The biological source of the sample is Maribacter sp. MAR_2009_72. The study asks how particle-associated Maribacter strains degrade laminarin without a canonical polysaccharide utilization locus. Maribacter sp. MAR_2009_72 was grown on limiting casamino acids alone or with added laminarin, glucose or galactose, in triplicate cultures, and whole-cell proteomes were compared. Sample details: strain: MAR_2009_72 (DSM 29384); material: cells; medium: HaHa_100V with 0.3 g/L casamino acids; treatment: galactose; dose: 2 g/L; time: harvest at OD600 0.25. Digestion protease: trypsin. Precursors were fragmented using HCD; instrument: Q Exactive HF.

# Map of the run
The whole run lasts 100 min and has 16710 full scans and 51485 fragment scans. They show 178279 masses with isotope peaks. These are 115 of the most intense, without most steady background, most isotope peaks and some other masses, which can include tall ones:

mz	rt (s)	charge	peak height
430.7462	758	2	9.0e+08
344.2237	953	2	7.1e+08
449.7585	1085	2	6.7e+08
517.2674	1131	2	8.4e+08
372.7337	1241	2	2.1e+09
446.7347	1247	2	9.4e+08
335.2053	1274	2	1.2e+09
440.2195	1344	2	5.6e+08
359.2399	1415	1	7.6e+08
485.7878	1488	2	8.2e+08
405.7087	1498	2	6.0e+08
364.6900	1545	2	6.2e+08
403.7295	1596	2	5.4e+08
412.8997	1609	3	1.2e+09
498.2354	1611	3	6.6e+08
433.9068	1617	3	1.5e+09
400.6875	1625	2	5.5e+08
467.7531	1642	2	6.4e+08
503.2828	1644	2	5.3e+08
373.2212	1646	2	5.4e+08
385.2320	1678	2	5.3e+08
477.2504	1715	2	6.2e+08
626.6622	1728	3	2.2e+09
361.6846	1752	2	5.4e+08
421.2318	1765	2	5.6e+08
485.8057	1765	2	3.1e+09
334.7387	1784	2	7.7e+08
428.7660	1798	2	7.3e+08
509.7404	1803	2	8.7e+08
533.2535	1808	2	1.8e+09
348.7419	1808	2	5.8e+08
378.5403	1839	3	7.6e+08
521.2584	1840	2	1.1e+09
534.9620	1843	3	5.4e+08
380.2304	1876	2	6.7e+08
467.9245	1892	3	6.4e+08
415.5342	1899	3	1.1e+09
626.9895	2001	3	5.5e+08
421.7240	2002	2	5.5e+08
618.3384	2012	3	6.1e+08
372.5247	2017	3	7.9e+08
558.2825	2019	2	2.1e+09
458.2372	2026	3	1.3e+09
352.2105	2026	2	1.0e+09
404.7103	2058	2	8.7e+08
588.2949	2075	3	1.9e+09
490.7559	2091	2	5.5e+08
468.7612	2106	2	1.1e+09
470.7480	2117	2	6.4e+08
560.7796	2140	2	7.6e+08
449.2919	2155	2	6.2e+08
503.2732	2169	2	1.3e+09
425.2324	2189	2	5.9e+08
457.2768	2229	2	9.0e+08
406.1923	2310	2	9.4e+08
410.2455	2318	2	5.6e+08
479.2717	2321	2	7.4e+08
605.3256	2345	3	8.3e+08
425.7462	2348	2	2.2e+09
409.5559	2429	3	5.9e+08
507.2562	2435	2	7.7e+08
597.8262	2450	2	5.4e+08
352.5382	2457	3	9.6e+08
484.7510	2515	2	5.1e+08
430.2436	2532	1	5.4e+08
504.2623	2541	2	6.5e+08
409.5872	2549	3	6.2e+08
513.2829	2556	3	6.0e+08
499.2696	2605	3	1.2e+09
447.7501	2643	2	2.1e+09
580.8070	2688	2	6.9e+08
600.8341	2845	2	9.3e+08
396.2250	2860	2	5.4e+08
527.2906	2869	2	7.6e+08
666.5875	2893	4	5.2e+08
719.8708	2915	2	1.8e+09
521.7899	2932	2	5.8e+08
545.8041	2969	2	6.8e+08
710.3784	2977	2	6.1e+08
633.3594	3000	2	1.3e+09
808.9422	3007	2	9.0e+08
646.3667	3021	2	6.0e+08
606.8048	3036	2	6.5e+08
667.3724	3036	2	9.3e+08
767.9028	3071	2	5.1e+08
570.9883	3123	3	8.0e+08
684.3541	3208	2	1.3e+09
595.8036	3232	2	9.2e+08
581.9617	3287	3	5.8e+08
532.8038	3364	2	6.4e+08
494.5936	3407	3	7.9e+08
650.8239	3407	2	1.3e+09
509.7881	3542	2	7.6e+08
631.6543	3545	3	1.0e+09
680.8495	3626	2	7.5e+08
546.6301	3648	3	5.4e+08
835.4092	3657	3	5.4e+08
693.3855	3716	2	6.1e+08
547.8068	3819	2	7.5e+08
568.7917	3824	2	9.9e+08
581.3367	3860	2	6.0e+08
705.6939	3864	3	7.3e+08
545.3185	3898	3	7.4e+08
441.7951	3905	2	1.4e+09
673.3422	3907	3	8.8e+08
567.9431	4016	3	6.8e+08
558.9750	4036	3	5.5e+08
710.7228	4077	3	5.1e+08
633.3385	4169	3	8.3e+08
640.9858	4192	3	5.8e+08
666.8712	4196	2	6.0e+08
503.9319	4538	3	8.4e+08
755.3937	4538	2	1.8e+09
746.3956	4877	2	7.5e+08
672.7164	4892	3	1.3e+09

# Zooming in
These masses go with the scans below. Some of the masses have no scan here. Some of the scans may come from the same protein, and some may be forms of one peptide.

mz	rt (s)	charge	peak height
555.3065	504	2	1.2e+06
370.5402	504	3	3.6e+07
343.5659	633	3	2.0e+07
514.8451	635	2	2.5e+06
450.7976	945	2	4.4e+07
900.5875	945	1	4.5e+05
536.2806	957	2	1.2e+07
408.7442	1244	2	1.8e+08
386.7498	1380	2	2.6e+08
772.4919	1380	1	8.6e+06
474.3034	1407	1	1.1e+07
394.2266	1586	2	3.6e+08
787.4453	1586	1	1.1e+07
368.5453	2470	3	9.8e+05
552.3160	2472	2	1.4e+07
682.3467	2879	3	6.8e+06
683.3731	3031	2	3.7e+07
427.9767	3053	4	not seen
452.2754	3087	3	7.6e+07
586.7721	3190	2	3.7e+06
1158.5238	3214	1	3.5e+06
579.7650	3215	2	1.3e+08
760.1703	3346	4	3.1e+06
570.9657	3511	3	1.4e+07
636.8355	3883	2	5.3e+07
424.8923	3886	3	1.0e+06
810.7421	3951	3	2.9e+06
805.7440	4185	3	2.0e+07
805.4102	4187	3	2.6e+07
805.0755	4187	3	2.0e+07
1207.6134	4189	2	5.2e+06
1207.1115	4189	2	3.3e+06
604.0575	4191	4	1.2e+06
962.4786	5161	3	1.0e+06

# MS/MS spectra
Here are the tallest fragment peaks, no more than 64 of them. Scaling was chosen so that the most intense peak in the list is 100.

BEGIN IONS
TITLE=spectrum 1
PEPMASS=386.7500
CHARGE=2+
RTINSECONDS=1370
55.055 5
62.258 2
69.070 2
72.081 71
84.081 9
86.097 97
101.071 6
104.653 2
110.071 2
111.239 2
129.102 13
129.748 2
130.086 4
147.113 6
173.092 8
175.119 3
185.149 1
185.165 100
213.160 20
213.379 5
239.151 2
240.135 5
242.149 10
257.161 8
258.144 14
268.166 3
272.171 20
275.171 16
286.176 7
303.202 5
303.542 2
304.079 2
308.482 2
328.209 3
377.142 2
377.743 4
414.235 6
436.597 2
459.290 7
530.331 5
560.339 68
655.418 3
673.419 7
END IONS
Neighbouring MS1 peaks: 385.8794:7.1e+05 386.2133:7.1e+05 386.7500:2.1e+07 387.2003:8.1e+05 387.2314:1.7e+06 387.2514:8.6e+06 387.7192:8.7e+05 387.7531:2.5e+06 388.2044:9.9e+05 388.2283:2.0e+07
Ions assigned: 185.17: a_2, 86.10: imm(L/I), 72.08: imm(V), 560.34: y_5, 213.16: b_2, 275.17: y_2, 258.14: y_2-NH3, 129.10: y_1-H2O, 242.15: internal LQ, 84.08: imm(K-NH3), 257.16: y_2-H2O, 173.09: internal TA, 673.42: y_6, 459.29: y_4, 286.18: internal ITA, 414.24: internal TALQ, 147.11: y_1, 101.07: imm(Q), 377.74: prec-H2O++, 130.09: y_1-NH3, 328.21: y_6-H2O++, 655.42: y_6-H2O, 268.17: internal ITA-H2O
Candidate: VITALQK (prob. 90%)

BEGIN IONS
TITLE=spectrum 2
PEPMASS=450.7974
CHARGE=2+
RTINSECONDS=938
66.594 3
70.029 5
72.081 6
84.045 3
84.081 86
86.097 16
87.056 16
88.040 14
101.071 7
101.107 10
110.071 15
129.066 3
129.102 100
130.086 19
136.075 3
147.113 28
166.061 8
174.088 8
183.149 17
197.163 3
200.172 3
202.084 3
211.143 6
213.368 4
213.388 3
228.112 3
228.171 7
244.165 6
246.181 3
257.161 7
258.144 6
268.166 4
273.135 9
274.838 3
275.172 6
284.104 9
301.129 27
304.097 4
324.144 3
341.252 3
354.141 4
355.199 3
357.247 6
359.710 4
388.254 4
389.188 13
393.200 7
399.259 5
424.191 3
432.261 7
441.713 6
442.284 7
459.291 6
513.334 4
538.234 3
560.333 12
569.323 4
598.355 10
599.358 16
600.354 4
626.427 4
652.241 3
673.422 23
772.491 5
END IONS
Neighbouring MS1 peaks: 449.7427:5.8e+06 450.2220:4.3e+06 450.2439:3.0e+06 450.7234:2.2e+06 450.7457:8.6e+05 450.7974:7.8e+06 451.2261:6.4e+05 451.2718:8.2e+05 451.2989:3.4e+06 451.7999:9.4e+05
Relative to scan 1, this peptide measures about 128.09 Da heavier. Recurring here: scan 1's y_1, y_2, y_4, y_5 and y_6. Shifted by that mass: scan 1's b_2 to 341.25 (b_3 here).
Ions assigned: 129.10: y_1-H2O, 84.08: imm(K-NH3), 147.11: y_1, 673.42: y_6, 130.09: y_1-NH3, 86.10: imm(L/I), 560.33: y_5, 101.11: a_1, 442.28: prec-NH3++, 257.16: y_2-H2O, 228.17: b_2, 101.07: imm(Q), 459.29: y_4, 72.08: imm(V), 211.14: b_2-NH3, 275.17: y_2, 258.14: y_2-NH3, 399.26: internal ITAL, 772.49: y_7, 626.43: b_6, 388.25: y_3, 513.33: b_5, 84.05: imm(Q-NH3), 341.25: b_3, 200.17: a_2
Candidate: KVITALQK (prob. 99%)

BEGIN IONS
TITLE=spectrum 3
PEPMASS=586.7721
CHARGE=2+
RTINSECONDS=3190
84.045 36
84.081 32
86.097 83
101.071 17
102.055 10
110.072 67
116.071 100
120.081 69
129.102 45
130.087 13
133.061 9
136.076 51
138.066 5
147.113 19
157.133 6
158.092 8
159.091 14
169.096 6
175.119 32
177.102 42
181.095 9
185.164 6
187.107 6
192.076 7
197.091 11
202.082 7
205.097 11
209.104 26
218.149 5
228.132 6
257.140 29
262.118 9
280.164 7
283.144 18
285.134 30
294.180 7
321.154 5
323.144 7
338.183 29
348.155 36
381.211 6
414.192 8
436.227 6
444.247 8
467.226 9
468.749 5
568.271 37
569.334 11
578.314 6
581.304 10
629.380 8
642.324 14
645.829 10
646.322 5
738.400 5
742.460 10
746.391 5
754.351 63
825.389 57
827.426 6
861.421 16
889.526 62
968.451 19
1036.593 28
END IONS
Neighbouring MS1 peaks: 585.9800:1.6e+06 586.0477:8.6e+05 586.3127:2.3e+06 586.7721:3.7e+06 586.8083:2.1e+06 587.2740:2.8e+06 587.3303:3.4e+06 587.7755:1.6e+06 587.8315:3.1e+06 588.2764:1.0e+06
Ions assigned: 120.08: imm(F), 754.35: y_5, 825.39: y_6, 136.08: imm(Y), 177.10: a_2, 568.27: y_4, 84.05: imm(E-H2O), 348.16: b_3, 175.12: y_1, 338.18: y_2, 968.45: y_7, 159.09: imm(W), 205.10: b_2, 102.06: imm(E), 467.23: y_3, 158.09: y_1-NH3, 321.15: y_2-NH3
Candidate: GFE(+14.02)AWTEYR (prob. 90%)

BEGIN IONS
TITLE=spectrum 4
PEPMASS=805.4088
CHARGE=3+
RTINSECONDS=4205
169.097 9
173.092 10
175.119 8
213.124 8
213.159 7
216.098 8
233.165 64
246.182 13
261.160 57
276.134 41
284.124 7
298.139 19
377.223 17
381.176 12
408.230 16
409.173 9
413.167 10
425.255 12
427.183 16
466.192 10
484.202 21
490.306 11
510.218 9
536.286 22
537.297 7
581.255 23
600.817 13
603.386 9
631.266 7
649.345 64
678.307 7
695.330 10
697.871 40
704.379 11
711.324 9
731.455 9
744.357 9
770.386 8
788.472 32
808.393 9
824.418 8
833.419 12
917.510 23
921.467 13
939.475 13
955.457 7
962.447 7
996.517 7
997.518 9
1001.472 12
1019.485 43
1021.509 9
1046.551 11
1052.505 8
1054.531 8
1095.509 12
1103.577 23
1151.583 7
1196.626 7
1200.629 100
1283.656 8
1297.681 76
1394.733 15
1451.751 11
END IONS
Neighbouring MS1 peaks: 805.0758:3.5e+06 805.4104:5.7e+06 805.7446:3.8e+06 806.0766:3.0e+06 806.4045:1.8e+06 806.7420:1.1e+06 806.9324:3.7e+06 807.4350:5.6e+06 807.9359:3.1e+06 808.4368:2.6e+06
Ions assigned: 1200.63: y_12, 1297.68: y_13, 233.17: a_2, 649.35: y_13++, 261.16: b_2, 1019.49: b_9, 276.13: internal FQ, 697.87: y_14++, 788.47: y_8, 581.26: internal PAEEGP, 1103.58: y_11, 917.51: y_9, 536.29: b_4, 484.20: internal PAEEG, 298.14: internal PAE, 377.22: y_3, 408.23: b_3, 427.18: internal PAEE, 1394.73: y_14, 246.18: y_2, 939.48: y_19++, 600.82: y_12++, 381.18: internal EGPP, 1001.47: b_9-H2O, 833.42: b_7, 704.38: b_6, 1451.75: y_15, 1046.55: y_10, 490.31: y_4, 413.17: internal EEGP, 169.10: internal PA, 731.46: y_7, 603.39: y_5, 510.22: internal PPGEE, 284.12: internal EGP
Candidate: FIFQPAEEGPPPGEEGGALLMVK at M+1 (prob. 99%)

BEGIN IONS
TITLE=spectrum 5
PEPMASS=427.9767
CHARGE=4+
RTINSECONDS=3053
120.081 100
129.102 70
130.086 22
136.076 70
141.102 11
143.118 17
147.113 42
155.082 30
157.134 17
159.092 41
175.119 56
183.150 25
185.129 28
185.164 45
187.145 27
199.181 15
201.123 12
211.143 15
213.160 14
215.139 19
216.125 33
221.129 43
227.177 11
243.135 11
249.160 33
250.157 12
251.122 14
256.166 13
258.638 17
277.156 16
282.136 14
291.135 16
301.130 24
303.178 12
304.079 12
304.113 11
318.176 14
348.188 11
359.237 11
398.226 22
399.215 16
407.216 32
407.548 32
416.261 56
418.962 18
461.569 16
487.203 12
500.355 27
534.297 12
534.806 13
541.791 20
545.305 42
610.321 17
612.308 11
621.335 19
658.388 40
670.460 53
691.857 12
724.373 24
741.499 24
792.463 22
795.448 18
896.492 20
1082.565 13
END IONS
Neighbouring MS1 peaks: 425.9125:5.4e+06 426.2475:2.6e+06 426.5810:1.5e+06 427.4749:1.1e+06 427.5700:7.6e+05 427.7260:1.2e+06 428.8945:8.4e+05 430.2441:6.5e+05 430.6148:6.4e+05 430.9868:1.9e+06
Ions assigned: 136.08: imm(Y), 175.12: y_1, 416.26: y_3, 545.31: y_4, 159.09: imm(W), 658.39: y_5, 407.55: y_9+++ isotope, 407.22: y_9+++, 398.23: y_6++, 896.49: y_7, 541.79: y_8++, 795.45: y_6, 610.32: y_9++, 461.57: y_10+++, 1082.57: y_8, 303.18: y_2, 691.86: y_10++
Candidate: NPLYHWTHLELQR at M+2 (prob. 99%)

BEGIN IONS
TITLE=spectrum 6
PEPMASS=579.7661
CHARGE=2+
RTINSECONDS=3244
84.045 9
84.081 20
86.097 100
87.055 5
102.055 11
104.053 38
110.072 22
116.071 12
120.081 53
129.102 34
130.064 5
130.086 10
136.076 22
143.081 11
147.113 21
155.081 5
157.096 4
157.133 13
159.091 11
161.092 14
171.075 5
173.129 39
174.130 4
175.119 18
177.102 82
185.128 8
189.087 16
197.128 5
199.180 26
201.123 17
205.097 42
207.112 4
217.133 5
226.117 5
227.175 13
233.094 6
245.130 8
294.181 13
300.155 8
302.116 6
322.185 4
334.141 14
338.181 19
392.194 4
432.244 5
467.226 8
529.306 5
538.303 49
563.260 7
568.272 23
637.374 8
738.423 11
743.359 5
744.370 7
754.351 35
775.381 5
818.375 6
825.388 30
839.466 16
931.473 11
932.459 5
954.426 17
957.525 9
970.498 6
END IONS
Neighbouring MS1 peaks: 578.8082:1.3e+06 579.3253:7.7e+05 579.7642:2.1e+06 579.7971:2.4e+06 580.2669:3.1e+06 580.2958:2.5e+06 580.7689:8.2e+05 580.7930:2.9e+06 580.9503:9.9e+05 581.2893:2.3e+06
Against scan 3, this peptide measures about 14.01 Da lighter. The peaks in common include scan 3's b_2, y_1, y_2, y_3, y_4, y_5 and y_6. Shifted by that mass: scan 3's b_3 to 334.14, y_7 to 954.43.
Ions assigned: 177.10: a_2, 120.08: imm(F), 205.10: b_2, 754.35: y_5, 825.39: y_6, 568.27: y_4, 136.08: imm(Y), 338.18: y_2, 175.12: y_1, 954.43: y_7, 334.14: b_3, 102.06: imm(E), 159.09: imm(W), 84.05: imm(E-H2O), 467.23: y_3
Candidate: GFEAWTEYR (prob. 99%)
Probable co-eluting peptide: STMTTVPFFK [z=2] - 147.11: y_1, 189.09: b_2, 294.18: y_2, 538.30: y_4, 637.37: y_5, 738.42: y_6, 839.47: y_7

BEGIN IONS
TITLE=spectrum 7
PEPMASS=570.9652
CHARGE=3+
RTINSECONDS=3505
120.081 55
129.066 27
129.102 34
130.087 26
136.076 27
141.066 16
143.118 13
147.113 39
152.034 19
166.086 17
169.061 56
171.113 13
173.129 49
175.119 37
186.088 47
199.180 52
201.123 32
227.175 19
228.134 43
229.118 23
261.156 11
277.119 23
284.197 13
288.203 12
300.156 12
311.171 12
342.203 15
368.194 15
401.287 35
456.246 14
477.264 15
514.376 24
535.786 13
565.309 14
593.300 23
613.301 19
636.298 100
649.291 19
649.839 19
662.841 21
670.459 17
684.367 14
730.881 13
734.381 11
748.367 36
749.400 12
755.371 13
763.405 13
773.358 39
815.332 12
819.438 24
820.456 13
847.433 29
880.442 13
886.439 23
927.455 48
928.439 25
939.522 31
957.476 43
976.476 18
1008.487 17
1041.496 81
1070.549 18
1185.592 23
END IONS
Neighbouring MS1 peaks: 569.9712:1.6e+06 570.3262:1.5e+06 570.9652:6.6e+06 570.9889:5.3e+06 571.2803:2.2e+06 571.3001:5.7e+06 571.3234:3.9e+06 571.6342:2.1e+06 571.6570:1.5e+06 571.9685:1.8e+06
Ions assigned: 636.30: y_5, 169.06: b_2-NH3, 186.09: b_2, 957.48: y_8, 228.13: internal GGL, 773.36: y_6, 147.11: y_1, 129.10: y_1-H2O, 136.08: imm(Y), 130.09: y_1-NH3, 1185.59: y_10, 593.30: y_10++, 886.44: y_7, 649.84: y_11++, 535.79: y_9++, 284.20: internal GLL, 763.41: y_14++, 300.16: internal DIA
Candidate: GQGGLLDIALHPNYDK (prob. 99%)
Probable co-eluting peptide: ILDRGEAGDNVGILLR [z=3] - 175.12: y_1, 227.18: b_2, 288.20: y_2, 342.20: b_3, 401.29: y_3, 670.46: y_6, 684.37: b_6, 927.46: b_9, 1041.50: b_10

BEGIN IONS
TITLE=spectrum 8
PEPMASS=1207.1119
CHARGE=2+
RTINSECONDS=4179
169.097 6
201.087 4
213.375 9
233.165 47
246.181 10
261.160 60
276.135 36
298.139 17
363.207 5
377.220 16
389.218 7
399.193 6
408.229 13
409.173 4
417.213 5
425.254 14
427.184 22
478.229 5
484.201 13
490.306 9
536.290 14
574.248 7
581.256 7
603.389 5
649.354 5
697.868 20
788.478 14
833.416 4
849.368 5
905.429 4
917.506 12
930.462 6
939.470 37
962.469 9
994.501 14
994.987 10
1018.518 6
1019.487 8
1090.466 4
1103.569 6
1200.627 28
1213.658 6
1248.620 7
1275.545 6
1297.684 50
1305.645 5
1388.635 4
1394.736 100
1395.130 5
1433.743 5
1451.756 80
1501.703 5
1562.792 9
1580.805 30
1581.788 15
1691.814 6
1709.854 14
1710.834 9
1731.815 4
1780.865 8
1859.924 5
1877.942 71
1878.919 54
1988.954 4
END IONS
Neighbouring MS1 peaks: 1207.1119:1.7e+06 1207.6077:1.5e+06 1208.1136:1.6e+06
Ions assigned: 1394.74: y_14, 1451.76: y_15, 1877.94: y_19, 261.16: b_2, 1297.68: y_13, 233.17: a_2, 939.47: y_19++, 276.14: internal FQ, 1580.81: y_16, 1200.63: y_12, 427.18: internal PAEE, 697.87: y_14++, 298.14: internal PAE, 377.22: y_3, 536.29: b_4, 1709.85: y_17, 788.48: y_8, 994.50: y_20-H2O++, 408.23: b_3, 484.20: internal PAEEG, 917.51: y_9, 994.99: y_20-NH3++, 246.18: y_2, 1562.79: y_16-H2O, 490.31: y_4, 962.47: b_8, 1019.49: b_9, 1780.87: y_18, 389.22: internal IFQ, 581.26: internal PAEEGP, 169.10: internal PA, 1103.57: y_11, 1691.81: y_17-H2O, 930.46: y_19-H2O++, 649.35: y_13++, 603.39: y_5, 478.23: internal PPPGE, 1433.74: y_15-H2O, 1859.92: y_19-H2O, 1988.95: y_20-NH3, 833.42: b_7, 201.09: internal AE
Candidate: FIFQPAEEGPPPGEEGGALLMVK (prob. 99%)

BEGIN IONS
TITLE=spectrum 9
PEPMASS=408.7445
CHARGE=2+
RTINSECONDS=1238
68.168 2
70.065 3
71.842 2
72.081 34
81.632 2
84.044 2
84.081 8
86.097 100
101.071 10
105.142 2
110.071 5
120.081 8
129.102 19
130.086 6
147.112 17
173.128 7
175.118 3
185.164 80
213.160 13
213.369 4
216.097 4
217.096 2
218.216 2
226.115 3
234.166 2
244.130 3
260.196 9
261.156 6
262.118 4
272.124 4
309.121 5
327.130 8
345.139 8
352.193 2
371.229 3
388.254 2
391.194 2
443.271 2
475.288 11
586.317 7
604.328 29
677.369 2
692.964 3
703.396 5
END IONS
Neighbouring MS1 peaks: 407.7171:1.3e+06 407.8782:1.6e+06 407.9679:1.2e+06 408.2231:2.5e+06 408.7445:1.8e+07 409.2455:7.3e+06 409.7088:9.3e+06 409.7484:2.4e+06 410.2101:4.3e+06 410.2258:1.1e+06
Ions assigned: 86.10: imm(L/I), 185.16: a_2, 72.08: imm(V), 604.33: y_5, 129.10: y_1-H2O, 147.11: y_1, 213.16: b_2, 475.29: y_4, 101.07: imm(Q), 260.20: y_2, 327.13: internal ESQ-H2O, 84.08: imm(K-NH3), 345.14: internal ESQ, 586.32: y_5-H2O, 130.09: y_1-NH3, 703.40: y_6, 216.10: internal SQ, 371.23: y_3-NH3, 388.25: y_3, 84.04: imm(E-H2O)
Candidate: LVESQLK (prob. 98%)

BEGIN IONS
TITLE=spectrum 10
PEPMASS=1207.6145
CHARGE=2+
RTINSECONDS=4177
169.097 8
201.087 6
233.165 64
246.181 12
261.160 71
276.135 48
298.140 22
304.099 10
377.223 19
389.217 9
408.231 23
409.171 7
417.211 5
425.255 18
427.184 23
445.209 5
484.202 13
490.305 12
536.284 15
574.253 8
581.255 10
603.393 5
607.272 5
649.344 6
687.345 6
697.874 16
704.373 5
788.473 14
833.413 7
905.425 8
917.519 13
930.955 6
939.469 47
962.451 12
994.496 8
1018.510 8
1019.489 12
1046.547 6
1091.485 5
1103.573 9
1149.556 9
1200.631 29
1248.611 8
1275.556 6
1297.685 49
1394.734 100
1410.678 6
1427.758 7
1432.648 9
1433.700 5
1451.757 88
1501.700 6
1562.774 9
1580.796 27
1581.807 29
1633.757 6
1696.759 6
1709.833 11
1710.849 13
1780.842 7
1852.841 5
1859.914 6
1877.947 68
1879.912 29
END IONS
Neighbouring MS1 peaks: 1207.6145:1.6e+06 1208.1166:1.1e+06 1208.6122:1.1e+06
Ions assigned: 1394.73: y_14, 1451.76: y_15, 261.16: b_2, 1877.95: y_19, 233.17: a_2, 1297.69: y_13, 276.14: internal FQ, 939.47: y_19++, 1581.81: y_16 isotope, 1200.63: y_12, 1580.80: y_16, 427.18: internal PAEE, 408.23: b_3, 298.14: internal PAE, 377.22: y_3, 697.87: y_14++, 536.28: b_4, 788.47: y_8, 1710.85: y_17 isotope, 917.52: y_9, 484.20: internal PAEEG, 490.31: y_4, 1019.49: b_9, 246.18: y_2, 962.45: b_8, 1709.83: y_17, 581.26: internal PAEEGP, 389.22: internal IFQ, 1103.57: y_11, 1562.77: y_16-H2O, 994.50: y_20-H2O++, 169.10: internal PA, 833.41: b_7, 687.35: b_6-NH3, 930.96: y_19-NH3++, 649.34: y_13++, 1859.91: y_19-H2O, 201.09: internal AE, 1046.55: y_10, 603.39: y_5, 704.37: b_6, 607.27: internal PPPGEE
Candidate: FIFQPAEEGPPPGEEGGALLMVK at M+1 (prob. 99%)

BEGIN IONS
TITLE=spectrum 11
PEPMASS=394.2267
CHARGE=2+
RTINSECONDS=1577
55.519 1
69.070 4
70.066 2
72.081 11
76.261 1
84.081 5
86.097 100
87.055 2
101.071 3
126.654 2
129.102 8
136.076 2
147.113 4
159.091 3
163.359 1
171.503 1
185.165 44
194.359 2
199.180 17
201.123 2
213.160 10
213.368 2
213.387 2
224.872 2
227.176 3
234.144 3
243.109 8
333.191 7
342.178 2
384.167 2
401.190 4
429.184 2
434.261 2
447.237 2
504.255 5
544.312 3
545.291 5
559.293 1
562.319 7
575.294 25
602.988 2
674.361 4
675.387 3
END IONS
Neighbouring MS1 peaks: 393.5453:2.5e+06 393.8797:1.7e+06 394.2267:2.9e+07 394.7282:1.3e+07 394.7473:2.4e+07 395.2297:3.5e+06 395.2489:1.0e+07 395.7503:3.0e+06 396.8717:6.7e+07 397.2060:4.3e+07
Ions assigned: 86.10: imm(L/I), 185.17: a_2, 575.29: y_5, 72.08: imm(V), 213.16: b_2, 129.10: y_1-H2O, 243.11: internal AGN, 333.19: y_2, 84.08: imm(K-NH3), 504.26: y_4, 147.11: y_1, 674.36: y_6, 159.09: imm(W), 447.24: y_3, 87.06: imm(N), 342.18: internal VAGN
Candidate: IVAGNWK (prob. 99%)

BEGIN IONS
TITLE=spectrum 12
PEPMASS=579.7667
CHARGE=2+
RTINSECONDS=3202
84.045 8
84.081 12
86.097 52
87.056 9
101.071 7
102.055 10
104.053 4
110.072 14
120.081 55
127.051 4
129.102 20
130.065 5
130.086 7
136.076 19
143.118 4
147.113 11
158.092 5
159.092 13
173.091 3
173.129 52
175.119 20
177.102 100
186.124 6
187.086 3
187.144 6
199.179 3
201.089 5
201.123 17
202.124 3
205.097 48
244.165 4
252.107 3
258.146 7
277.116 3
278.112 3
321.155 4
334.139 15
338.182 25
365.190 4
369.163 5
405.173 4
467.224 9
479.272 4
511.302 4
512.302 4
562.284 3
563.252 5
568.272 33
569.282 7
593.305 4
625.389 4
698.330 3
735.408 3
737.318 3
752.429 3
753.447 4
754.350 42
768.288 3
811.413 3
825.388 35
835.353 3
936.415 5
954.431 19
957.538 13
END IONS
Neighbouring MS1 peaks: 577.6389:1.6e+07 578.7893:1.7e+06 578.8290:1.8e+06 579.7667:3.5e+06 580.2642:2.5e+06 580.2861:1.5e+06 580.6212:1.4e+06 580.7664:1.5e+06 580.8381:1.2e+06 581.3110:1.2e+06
The same precursor as scan 6. Recurring here: that scan's b_3, y_1, y_2, y_3, y_4, y_5, y_6 and y_7.
Ions assigned: 177.10: a_2, 120.08: imm(F), 205.10: b_2, 754.35: y_5, 825.39: y_6, 568.27: y_4, 338.18: y_2, 175.12: y_1, 954.43: y_7, 136.08: imm(Y), 334.14: b_3, 159.09: imm(W), 102.06: imm(E), 467.22: y_3, 84.05: imm(E-H2O), 369.16: y_5-NH3++, 158.09: y_1-NH3, 201.09: internal EA, 936.42: y_7-H2O, 321.16: y_2-NH3, 405.17: b_4, 173.09: internal EA-CO, 187.09: b_2-H2O, 737.32: y_5-NH3, 277.12: internal FE
Candidate: GFEAWTEYR (prob. 99%)

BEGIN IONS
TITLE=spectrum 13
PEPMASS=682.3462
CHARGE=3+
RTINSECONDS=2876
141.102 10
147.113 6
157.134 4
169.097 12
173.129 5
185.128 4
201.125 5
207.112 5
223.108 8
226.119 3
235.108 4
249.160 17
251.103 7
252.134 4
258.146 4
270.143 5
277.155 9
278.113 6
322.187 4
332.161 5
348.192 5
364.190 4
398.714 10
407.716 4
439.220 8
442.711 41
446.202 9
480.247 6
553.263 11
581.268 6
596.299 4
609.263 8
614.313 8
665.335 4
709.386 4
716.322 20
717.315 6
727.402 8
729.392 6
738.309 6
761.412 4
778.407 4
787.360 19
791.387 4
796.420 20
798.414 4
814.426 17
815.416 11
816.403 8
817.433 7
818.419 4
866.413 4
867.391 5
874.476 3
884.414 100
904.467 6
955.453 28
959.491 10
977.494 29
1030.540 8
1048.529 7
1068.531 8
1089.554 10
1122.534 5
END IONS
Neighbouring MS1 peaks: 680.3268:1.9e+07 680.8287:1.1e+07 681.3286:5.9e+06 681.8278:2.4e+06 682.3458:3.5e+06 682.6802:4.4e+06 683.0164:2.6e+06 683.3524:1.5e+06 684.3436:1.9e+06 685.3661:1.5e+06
Ions assigned: 884.41: y_7, 442.71: y_7++, 977.49: b_9, 955.45: y_8, 716.32: y_5, 796.42: b_8-H2O, 787.36: y_6, 249.16: internal YL-CO, 814.43: b_8, 169.10: internal PA, 553.26: y_4, 398.71: b_8-H2O++, 141.10: internal PA-CO, 959.49: b_9-H2O, 277.16: internal YL, 446.20: internal PAYN, 727.40: b_7, 439.22: y_3, 609.26: internal PAYNY, 614.31: b_6, 223.11: internal SY-CO, 1068.53: y_9, 251.10: internal SY, 480.25: b_9-H2O++, 278.11: internal YN, 738.31: internal PAYNYE, 147.11: y_1, 270.14: internal PAT, 201.13: internal IS, 173.13: internal IS-CO, 867.39: y_7-NH3, 348.19: internal YLA, 207.11: internal AY-CO, 332.16: internal PAY, 185.13: internal LA, 252.13: internal PAT-H2O, 596.30: b_6-H2O, 258.15: y_2-H2O, 235.11: internal AY, 866.41: y_7-H2O, 157.13: internal LA-CO, 709.39: b_7-H2O, 407.72: b_8++
Candidate: TDKPATISYLAPAYNYEK (prob. 99%)

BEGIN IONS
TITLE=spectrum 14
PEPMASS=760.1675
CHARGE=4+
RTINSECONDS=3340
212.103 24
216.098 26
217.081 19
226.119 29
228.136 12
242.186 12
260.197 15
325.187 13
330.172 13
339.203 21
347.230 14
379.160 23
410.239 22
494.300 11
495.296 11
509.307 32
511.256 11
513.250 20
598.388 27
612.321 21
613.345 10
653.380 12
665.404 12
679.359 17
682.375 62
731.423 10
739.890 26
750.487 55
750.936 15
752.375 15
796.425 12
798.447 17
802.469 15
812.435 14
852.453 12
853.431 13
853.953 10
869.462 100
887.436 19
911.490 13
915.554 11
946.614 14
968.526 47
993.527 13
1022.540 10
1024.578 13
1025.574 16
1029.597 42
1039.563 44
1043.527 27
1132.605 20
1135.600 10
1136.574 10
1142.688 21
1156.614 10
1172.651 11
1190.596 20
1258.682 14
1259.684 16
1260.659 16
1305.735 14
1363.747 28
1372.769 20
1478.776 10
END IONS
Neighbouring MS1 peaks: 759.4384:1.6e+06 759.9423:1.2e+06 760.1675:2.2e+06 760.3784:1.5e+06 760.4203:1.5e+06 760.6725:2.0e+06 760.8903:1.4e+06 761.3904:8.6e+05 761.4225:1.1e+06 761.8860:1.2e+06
Ions assigned: 869.46: y_8, 682.38: y_13++, 750.49: b_7, 968.53: y_9, 1039.56: y_10, 509.31: internal PQLAV, 1363.75: y_13, 739.89: y_14++, 410.24: internal PQLA, 339.20: internal PQL, 612.32: y_5, 513.25: y_4, 812.44: y_7, 946.61: b_9, 325.19: internal PNL, 228.14: internal AVG, 796.43: y_15++, 242.19: b_2, 495.30: internal PNLAV, 1022.54: y_10-NH3, 1478.78: y_14
Candidate: IKPQLAVPVGNTNNIDPNLAVGSLVNHSR (prob. 90%)
Probable co-eluting peptide: SRLPENITLFSLK [z=2] - 260.20: y_2, 347.23: y_3, 494.30: y_4, 911.49: b_8, 1024.58: b_9, 1258.68: b_11

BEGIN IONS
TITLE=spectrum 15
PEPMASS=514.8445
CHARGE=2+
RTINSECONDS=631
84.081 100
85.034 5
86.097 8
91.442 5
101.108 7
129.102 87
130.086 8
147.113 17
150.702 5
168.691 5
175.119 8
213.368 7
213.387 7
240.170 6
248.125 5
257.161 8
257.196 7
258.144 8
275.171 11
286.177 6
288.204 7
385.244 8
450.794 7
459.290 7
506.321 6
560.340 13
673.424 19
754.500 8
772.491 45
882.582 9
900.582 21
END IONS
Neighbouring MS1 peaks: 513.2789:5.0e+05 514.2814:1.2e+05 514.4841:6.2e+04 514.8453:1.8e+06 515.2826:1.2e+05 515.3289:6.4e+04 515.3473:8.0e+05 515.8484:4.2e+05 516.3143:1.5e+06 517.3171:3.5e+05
Compared with scan 2, this peptide measures about 128.09 Da heavier. Shared peaks include scan 2's y_1, y_2, y_4, y_5, y_6 and y_7.
Ions assigned: 84.08: imm(K-NH3), 129.10: y_1-H2O, 772.49: y_7, 900.58: y_8, 673.42: y_6, 147.11: y_1, 560.34: y_5, 275.17: y_2, 882.58: b_8, 130.09: y_1-NH3, 258.14: y_2-NH3, 385.24: internal VITA, 86.10: imm(L/I), 257.16: y_2-H2O, 257.20: b_2, 459.29: y_4, 101.11: a_1, 450.79: y_8++, 240.17: b_2-NH3, 286.18: internal ITA
Candidate: KKVITALQK (prob. 99%)

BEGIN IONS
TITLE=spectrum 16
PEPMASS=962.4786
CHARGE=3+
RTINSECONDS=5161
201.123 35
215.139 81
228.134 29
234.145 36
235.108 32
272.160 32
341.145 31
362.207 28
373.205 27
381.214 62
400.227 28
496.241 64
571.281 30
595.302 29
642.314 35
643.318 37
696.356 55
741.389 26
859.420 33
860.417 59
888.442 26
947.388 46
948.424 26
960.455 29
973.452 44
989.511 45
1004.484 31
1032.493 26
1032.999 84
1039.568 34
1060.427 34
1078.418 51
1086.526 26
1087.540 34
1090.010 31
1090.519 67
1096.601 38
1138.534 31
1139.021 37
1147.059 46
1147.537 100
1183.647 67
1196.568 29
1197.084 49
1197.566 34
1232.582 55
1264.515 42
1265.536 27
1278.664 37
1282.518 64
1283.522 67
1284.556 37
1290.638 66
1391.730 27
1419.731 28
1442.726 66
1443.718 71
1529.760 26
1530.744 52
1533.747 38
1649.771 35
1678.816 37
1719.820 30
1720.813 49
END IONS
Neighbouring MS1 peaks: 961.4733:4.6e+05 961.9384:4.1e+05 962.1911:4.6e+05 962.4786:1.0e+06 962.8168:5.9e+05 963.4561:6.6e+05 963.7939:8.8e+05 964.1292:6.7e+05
Ions assigned: 1443.72: y_12, 1090.52: y_18++, 1530.74: y_13, 1278.66: y_11-H2O, 1139.02: y_19++, 272.16: a_3, 1090.01: b_19-NH3++
Candidate: IADHGLPHMYFASFNEHDLNTVLNK at M+2 (prob. 50%); something else (prob. 50%)

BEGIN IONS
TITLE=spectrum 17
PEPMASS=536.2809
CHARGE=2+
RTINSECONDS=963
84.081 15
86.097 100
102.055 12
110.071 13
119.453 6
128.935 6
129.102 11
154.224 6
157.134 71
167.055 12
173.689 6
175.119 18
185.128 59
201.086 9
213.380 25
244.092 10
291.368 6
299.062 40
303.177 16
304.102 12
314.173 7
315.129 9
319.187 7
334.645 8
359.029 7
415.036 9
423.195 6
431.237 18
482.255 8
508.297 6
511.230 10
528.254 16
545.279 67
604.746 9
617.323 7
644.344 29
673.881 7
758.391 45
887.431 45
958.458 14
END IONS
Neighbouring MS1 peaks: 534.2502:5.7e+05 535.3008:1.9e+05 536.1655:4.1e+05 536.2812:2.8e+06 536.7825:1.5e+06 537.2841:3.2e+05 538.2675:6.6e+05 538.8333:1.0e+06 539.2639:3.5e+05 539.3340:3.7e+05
Ions assigned: 86.10: imm(L/I), 157.13: a_2, 545.28: y_4, 185.13: b_2, 887.43: y_7, 758.39: y_6, 644.34: y_5, 175.12: y_1, 431.24: y_3, 528.25: y_4-NH3, 303.18: y_2, 958.46: y_8, 102.06: imm(E), 244.09: internal EN, 201.09: internal AE, 315.13: internal AEN, 314.17: b_3
Candidate: LAENVNQQR (prob. 99%)

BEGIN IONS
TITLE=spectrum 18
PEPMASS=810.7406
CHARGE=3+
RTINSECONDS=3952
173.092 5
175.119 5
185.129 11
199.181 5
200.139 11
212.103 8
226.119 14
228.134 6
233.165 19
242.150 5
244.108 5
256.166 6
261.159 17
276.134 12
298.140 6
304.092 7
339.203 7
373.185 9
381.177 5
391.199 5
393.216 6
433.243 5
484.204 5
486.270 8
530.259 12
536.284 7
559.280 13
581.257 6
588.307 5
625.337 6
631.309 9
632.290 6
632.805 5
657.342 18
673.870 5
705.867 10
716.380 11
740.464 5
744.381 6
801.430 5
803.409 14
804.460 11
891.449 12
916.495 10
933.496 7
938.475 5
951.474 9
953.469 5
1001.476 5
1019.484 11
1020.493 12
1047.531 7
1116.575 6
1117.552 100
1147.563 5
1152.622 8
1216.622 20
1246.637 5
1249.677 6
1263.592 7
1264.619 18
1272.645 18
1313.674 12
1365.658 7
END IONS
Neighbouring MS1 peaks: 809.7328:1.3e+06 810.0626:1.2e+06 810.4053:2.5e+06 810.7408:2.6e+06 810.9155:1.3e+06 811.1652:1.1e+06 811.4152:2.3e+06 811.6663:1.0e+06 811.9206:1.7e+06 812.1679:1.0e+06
Ions assigned: 1216.62: y_12, 233.17: a_2, 657.34: y_13++, 261.16: b_2, 1020.49: b_9 isotope, 1313.67: y_13, 1019.48: b_9, 804.46: y_8, 705.87: y_14++, 373.19: internal FQP, 1152.62: y_12-CH4SO, 486.27: internal IFQP, 536.28: b_4, 298.14: internal PAE, 625.34: y_13-CH4SO++, 393.22: y_3, 1249.68: y_13-CH4SO, 581.26: internal PAEEGP, 484.20: internal PAEEG, 381.18: internal EGPP, 740.46: y_8-CH4SO, 1001.48: b_9-H2O, 673.87: y_14-CH4SO++, 242.15: internal GAL
Candidate: FIFQPAEEGPPPGEEGGALLM(+15.99)VK at M+1 (prob. 90%)

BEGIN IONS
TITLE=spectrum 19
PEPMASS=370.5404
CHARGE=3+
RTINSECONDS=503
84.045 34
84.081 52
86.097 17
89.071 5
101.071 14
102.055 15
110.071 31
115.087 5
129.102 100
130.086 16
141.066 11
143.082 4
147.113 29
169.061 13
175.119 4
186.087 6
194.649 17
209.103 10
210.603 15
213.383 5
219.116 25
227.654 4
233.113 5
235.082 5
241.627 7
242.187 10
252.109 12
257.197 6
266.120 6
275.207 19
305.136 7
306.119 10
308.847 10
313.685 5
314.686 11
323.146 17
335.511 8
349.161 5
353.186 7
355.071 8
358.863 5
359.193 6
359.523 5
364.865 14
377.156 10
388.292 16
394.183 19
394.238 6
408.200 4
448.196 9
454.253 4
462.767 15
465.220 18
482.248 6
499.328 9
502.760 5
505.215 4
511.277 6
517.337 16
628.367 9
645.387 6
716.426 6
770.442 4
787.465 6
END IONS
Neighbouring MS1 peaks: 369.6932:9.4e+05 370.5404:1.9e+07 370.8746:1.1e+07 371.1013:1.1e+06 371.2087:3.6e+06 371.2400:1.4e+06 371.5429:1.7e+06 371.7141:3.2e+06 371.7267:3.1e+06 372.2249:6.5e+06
Ions assigned: 129.10: y_1-H2O, 84.08: imm(K-NH3), 84.05: imm(E-H2O), 110.07: imm(H), 147.11: y_1, 394.18: b_4, 275.21: y_2, 465.22: b_5, 86.10: imm(L/I), 323.15: b_3, 194.65: y_3++, 130.09: y_1-NH3, 388.29: y_3, 517.34: y_4, 102.06: imm(E), 462.77: y_8++, 101.07: imm(Q), 364.87: prec-NH3+++, 169.06: b_2-NH3, 252.11: internal NH, 314.69: y_5-NH3++, 242.19: internal LK, 209.10: internal HA, 306.12: b_3-NH3, 377.16: b_4-NH3, 308.85: y_8+++, 499.33: y_4-H2O, 628.37: y_5-NH3, 448.20: b_5-NH3, 305.14: b_3-H2O, 186.09: b_2, 257.20: y_2-H2O, 511.28: y_9-NH3++, 482.25: b_9++, 787.47: y_7, 394.24: y_7++, 716.43: y_6, 645.39: y_5, 115.09: internal AA-CO, 233.11: b_5++, 454.25: y_8-NH3++, 143.08: internal AA, 408.20: internal HAAQ, 770.44: y_7-NH3
Candidate: ANHAAQELKK (prob. 99%)

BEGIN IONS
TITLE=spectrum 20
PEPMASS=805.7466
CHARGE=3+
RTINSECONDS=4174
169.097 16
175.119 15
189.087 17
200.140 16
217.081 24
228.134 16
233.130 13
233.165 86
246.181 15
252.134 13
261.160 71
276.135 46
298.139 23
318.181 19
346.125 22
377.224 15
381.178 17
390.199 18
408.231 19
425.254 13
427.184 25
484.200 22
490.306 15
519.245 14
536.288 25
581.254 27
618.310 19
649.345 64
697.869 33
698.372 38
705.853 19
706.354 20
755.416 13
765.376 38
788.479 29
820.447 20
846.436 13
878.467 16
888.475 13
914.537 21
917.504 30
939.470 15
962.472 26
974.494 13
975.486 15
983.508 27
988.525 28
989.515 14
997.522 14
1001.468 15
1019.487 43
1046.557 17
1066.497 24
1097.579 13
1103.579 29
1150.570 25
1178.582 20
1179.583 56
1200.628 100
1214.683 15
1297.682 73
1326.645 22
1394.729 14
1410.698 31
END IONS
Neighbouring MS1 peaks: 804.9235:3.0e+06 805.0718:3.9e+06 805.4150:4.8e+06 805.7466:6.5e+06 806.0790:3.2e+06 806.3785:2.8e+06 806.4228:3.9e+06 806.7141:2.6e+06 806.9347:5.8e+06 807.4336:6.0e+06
Ions assigned: 1200.63: y_12, 233.17: a_2, 1297.68: y_13, 261.16: b_2, 649.35: y_13++, 276.14: internal FQ, 1019.49: b_9, 698.37: y_14++ isotope, 697.87: y_14++, 917.50: y_9, 1103.58: y_11, 788.48: y_8, 581.25: internal PAEEGP, 962.47: b_8, 427.18: internal PAEE, 536.29: b_4, 298.14: internal PAE, 408.23: b_3, 1046.56: y_10, 381.18: internal EGPP, 169.10: internal PA, 1001.47: b_9-H2O, 377.22: y_3, 490.31: y_4, 246.18: y_2, 939.47: y_19++, 1394.73: y_14, 252.13: internal GPP
Candidate: FIFQPAEEGPPPGEEGGALLMVK at M+2 (prob. 99%)

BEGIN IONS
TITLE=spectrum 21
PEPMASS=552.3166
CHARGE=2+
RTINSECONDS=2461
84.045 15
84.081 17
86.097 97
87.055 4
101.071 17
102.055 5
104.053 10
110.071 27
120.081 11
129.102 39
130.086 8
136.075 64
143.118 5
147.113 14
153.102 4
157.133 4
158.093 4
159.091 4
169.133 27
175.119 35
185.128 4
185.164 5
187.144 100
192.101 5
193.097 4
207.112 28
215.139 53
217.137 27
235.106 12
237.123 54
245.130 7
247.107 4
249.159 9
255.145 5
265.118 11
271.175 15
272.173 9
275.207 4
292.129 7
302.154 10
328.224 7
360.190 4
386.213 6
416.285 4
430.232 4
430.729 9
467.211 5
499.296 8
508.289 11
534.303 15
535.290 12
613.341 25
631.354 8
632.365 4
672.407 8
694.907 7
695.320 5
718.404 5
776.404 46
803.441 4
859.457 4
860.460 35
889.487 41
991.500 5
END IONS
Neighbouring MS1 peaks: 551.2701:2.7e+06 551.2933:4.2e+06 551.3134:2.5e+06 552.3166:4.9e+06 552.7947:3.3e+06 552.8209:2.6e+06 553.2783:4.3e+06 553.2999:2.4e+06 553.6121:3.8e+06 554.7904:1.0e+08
Ions assigned: 187.14: a_2, 86.10: imm(L/I), 136.08: imm(Y), 215.14: b_2, 776.40: y_6, 889.49: y_7, 175.12: y_1, 613.34: y_5, 272.17: y_2, 499.30: y_4, 328.22: b_3, 386.21: y_3, 255.15: y_2-NH3, 718.40: b_6, 87.06: imm(N), 158.09: y_1-NH3
Candidate: TIIYNLNPR (prob. 95%); TIIYNINPR (prob. 5%)
These differ only by I and L, which have the same mass.

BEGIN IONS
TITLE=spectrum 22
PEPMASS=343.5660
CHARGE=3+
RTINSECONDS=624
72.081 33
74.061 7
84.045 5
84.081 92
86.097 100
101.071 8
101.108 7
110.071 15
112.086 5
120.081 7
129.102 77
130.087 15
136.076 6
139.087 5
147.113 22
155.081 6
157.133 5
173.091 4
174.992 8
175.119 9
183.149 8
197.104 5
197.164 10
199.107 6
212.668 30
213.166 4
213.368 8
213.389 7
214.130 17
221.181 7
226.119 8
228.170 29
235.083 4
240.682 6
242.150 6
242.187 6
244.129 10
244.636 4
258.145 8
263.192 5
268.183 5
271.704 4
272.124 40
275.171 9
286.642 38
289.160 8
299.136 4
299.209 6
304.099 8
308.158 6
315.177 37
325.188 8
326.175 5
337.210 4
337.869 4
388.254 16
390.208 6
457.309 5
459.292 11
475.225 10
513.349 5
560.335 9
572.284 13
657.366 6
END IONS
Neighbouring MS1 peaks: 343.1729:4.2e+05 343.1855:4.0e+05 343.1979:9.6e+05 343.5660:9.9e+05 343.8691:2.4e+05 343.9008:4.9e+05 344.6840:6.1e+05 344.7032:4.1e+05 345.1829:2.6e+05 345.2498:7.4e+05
The same neutral mass as scan 15, in a different charge state and at about the same time. Shared peaks include scan 15's y_1, y_2, y_4 and y_5.
Ions assigned: 86.10: imm(L/I), 84.08: imm(K-NH3), 129.10: b_2++, 72.08: imm(V), 147.11: y_1, 388.25: y_3, 130.09: y_1-NH3, 459.29: y_4, 560.34: y_5, 275.17: y_2, 258.15: y_2-NH3, 101.07: imm(Q), 74.06: y_1++, 101.11: a_1, 84.05: imm(Q-NH3), 337.21: y_6++
Candidate: KKVITALQK (prob. 99%)

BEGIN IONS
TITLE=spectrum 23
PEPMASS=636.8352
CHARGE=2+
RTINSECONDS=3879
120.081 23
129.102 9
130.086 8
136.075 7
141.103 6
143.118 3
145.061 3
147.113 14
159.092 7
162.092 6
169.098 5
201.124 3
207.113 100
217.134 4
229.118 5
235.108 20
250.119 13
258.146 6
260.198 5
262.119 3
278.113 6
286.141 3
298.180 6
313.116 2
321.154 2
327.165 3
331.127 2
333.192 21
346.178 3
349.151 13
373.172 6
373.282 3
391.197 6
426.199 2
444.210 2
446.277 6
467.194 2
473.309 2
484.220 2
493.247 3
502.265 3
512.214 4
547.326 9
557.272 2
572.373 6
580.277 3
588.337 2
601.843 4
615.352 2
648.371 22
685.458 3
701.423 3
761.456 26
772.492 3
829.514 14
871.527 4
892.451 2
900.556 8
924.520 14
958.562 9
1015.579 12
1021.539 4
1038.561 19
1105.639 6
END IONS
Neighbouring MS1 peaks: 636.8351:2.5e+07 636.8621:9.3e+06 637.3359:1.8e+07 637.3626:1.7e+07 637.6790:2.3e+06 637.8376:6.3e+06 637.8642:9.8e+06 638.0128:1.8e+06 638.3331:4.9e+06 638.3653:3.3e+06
Ions assigned: 207.11: a_2, 761.46: y_6, 120.08: imm(F), 648.37: y_5, 333.19: y_2, 235.11: b_2, 1038.56: y_8, 147.11: y_1, 924.52: y_7, 250.12: internal NY-CO, 349.15: b_3, 129.10: y_1-H2O, 547.33: y_4, 130.09: y_1-NH3, 136.08: imm(Y), 159.09: imm(W), 446.28: y_3, 278.11: internal NY, 391.20: internal NYI, 1021.54: y_8-NH3, 512.21: b_4, 262.12: internal FN, 502.27: internal TTLW, 321.15: a_3, 484.22: a_4
Candidate: SFNYITTLWK (prob. 99%)
Probable co-eluting peptide: APFSGIIDNVIK [z=2] - 169.10: b_2, 260.20: y_2, 473.31: y_4, 588.34: y_5, 701.42: y_6, 871.53: y_8, 958.56: y_9

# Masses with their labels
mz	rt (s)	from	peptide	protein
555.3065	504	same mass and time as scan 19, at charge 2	ANHAAQELKK	-
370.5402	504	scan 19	ANHAAQELKK	-
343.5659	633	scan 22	KKVITALQK	tpiA
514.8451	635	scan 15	KKVITALQK	tpiA
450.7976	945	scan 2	KVITALQK	tpiA
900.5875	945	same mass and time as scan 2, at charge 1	KVITALQK	tpiA
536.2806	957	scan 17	LAENVNQQR	-
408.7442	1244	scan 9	LVESQLK	tpiA
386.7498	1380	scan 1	VITALQK	tpiA
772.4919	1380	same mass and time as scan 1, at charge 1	VITALQK	tpiA
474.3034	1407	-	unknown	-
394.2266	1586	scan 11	IVAGNWK	tpiA
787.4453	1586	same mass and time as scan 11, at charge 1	IVAGNWK	tpiA
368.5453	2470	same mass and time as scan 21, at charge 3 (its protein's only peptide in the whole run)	TIIYNLNPR	uxaC (rests on one peptide)
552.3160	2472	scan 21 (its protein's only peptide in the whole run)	TIIYNLNPR	uxaC (rests on one peptide)
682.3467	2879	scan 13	TDKPATISYLAPAYNYEK	-
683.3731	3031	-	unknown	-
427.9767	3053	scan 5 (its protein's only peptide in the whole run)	NPLYHWTHLELQR at M+2	uxaC (rests on one peptide)
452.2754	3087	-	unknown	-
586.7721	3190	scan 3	GFE(+14.02)AWTEYR	-
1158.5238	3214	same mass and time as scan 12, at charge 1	GFEAWTEYR	-
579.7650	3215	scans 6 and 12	GFEAWTEYR	-
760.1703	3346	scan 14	IKPQLAVPVGNTNNIDPNLAVGSLVNHSR	-
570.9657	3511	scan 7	GQGGLLDIALHPNYDK	-
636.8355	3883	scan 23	SFNYITTLWK	-
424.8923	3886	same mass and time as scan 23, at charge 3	SFNYITTLWK	-
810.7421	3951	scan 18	FIFQPAEEGPPPGEEGGALLM(+15.99)VK at M+1	-
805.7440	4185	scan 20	FIFQPAEEGPPPGEEGGALLMVK at M+2	-
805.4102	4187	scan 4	FIFQPAEEGPPPGEEGGALLMVK at M+1	-
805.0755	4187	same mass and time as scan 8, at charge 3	FIFQPAEEGPPPGEEGGALLMVK	-
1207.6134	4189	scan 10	FIFQPAEEGPPPGEEGGALLMVK at M+1	-
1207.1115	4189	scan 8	FIFQPAEEGPPPGEEGGALLMVK	-
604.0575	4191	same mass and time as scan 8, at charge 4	FIFQPAEEGPPPGEEGGALLMVK	-
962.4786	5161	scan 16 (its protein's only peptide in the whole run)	IADHGLPHMYFASFNEHDLNTVLNK at M+2 (uncertain)	uxaC, if the peptide is right (rests on one peptide)

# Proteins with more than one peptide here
- Scans 1, 2, 9, 11, 15 and 22: 5 peptides of Triosephosphate isomerase (tpiA, A0A1H4P4H0, Maribacter dokdonensis). These scans cover residues 5-11, 110-118 and 141-147 of its 249 residues.
- Scans 5 and 21: 2 peptides of Uronate isomerase (uxaC, A0A223VCN3, Maribacter cobaltidurans). These scans cover residues 98-110 and 344-352 of its 465 residues. Scan 16 may belong here too.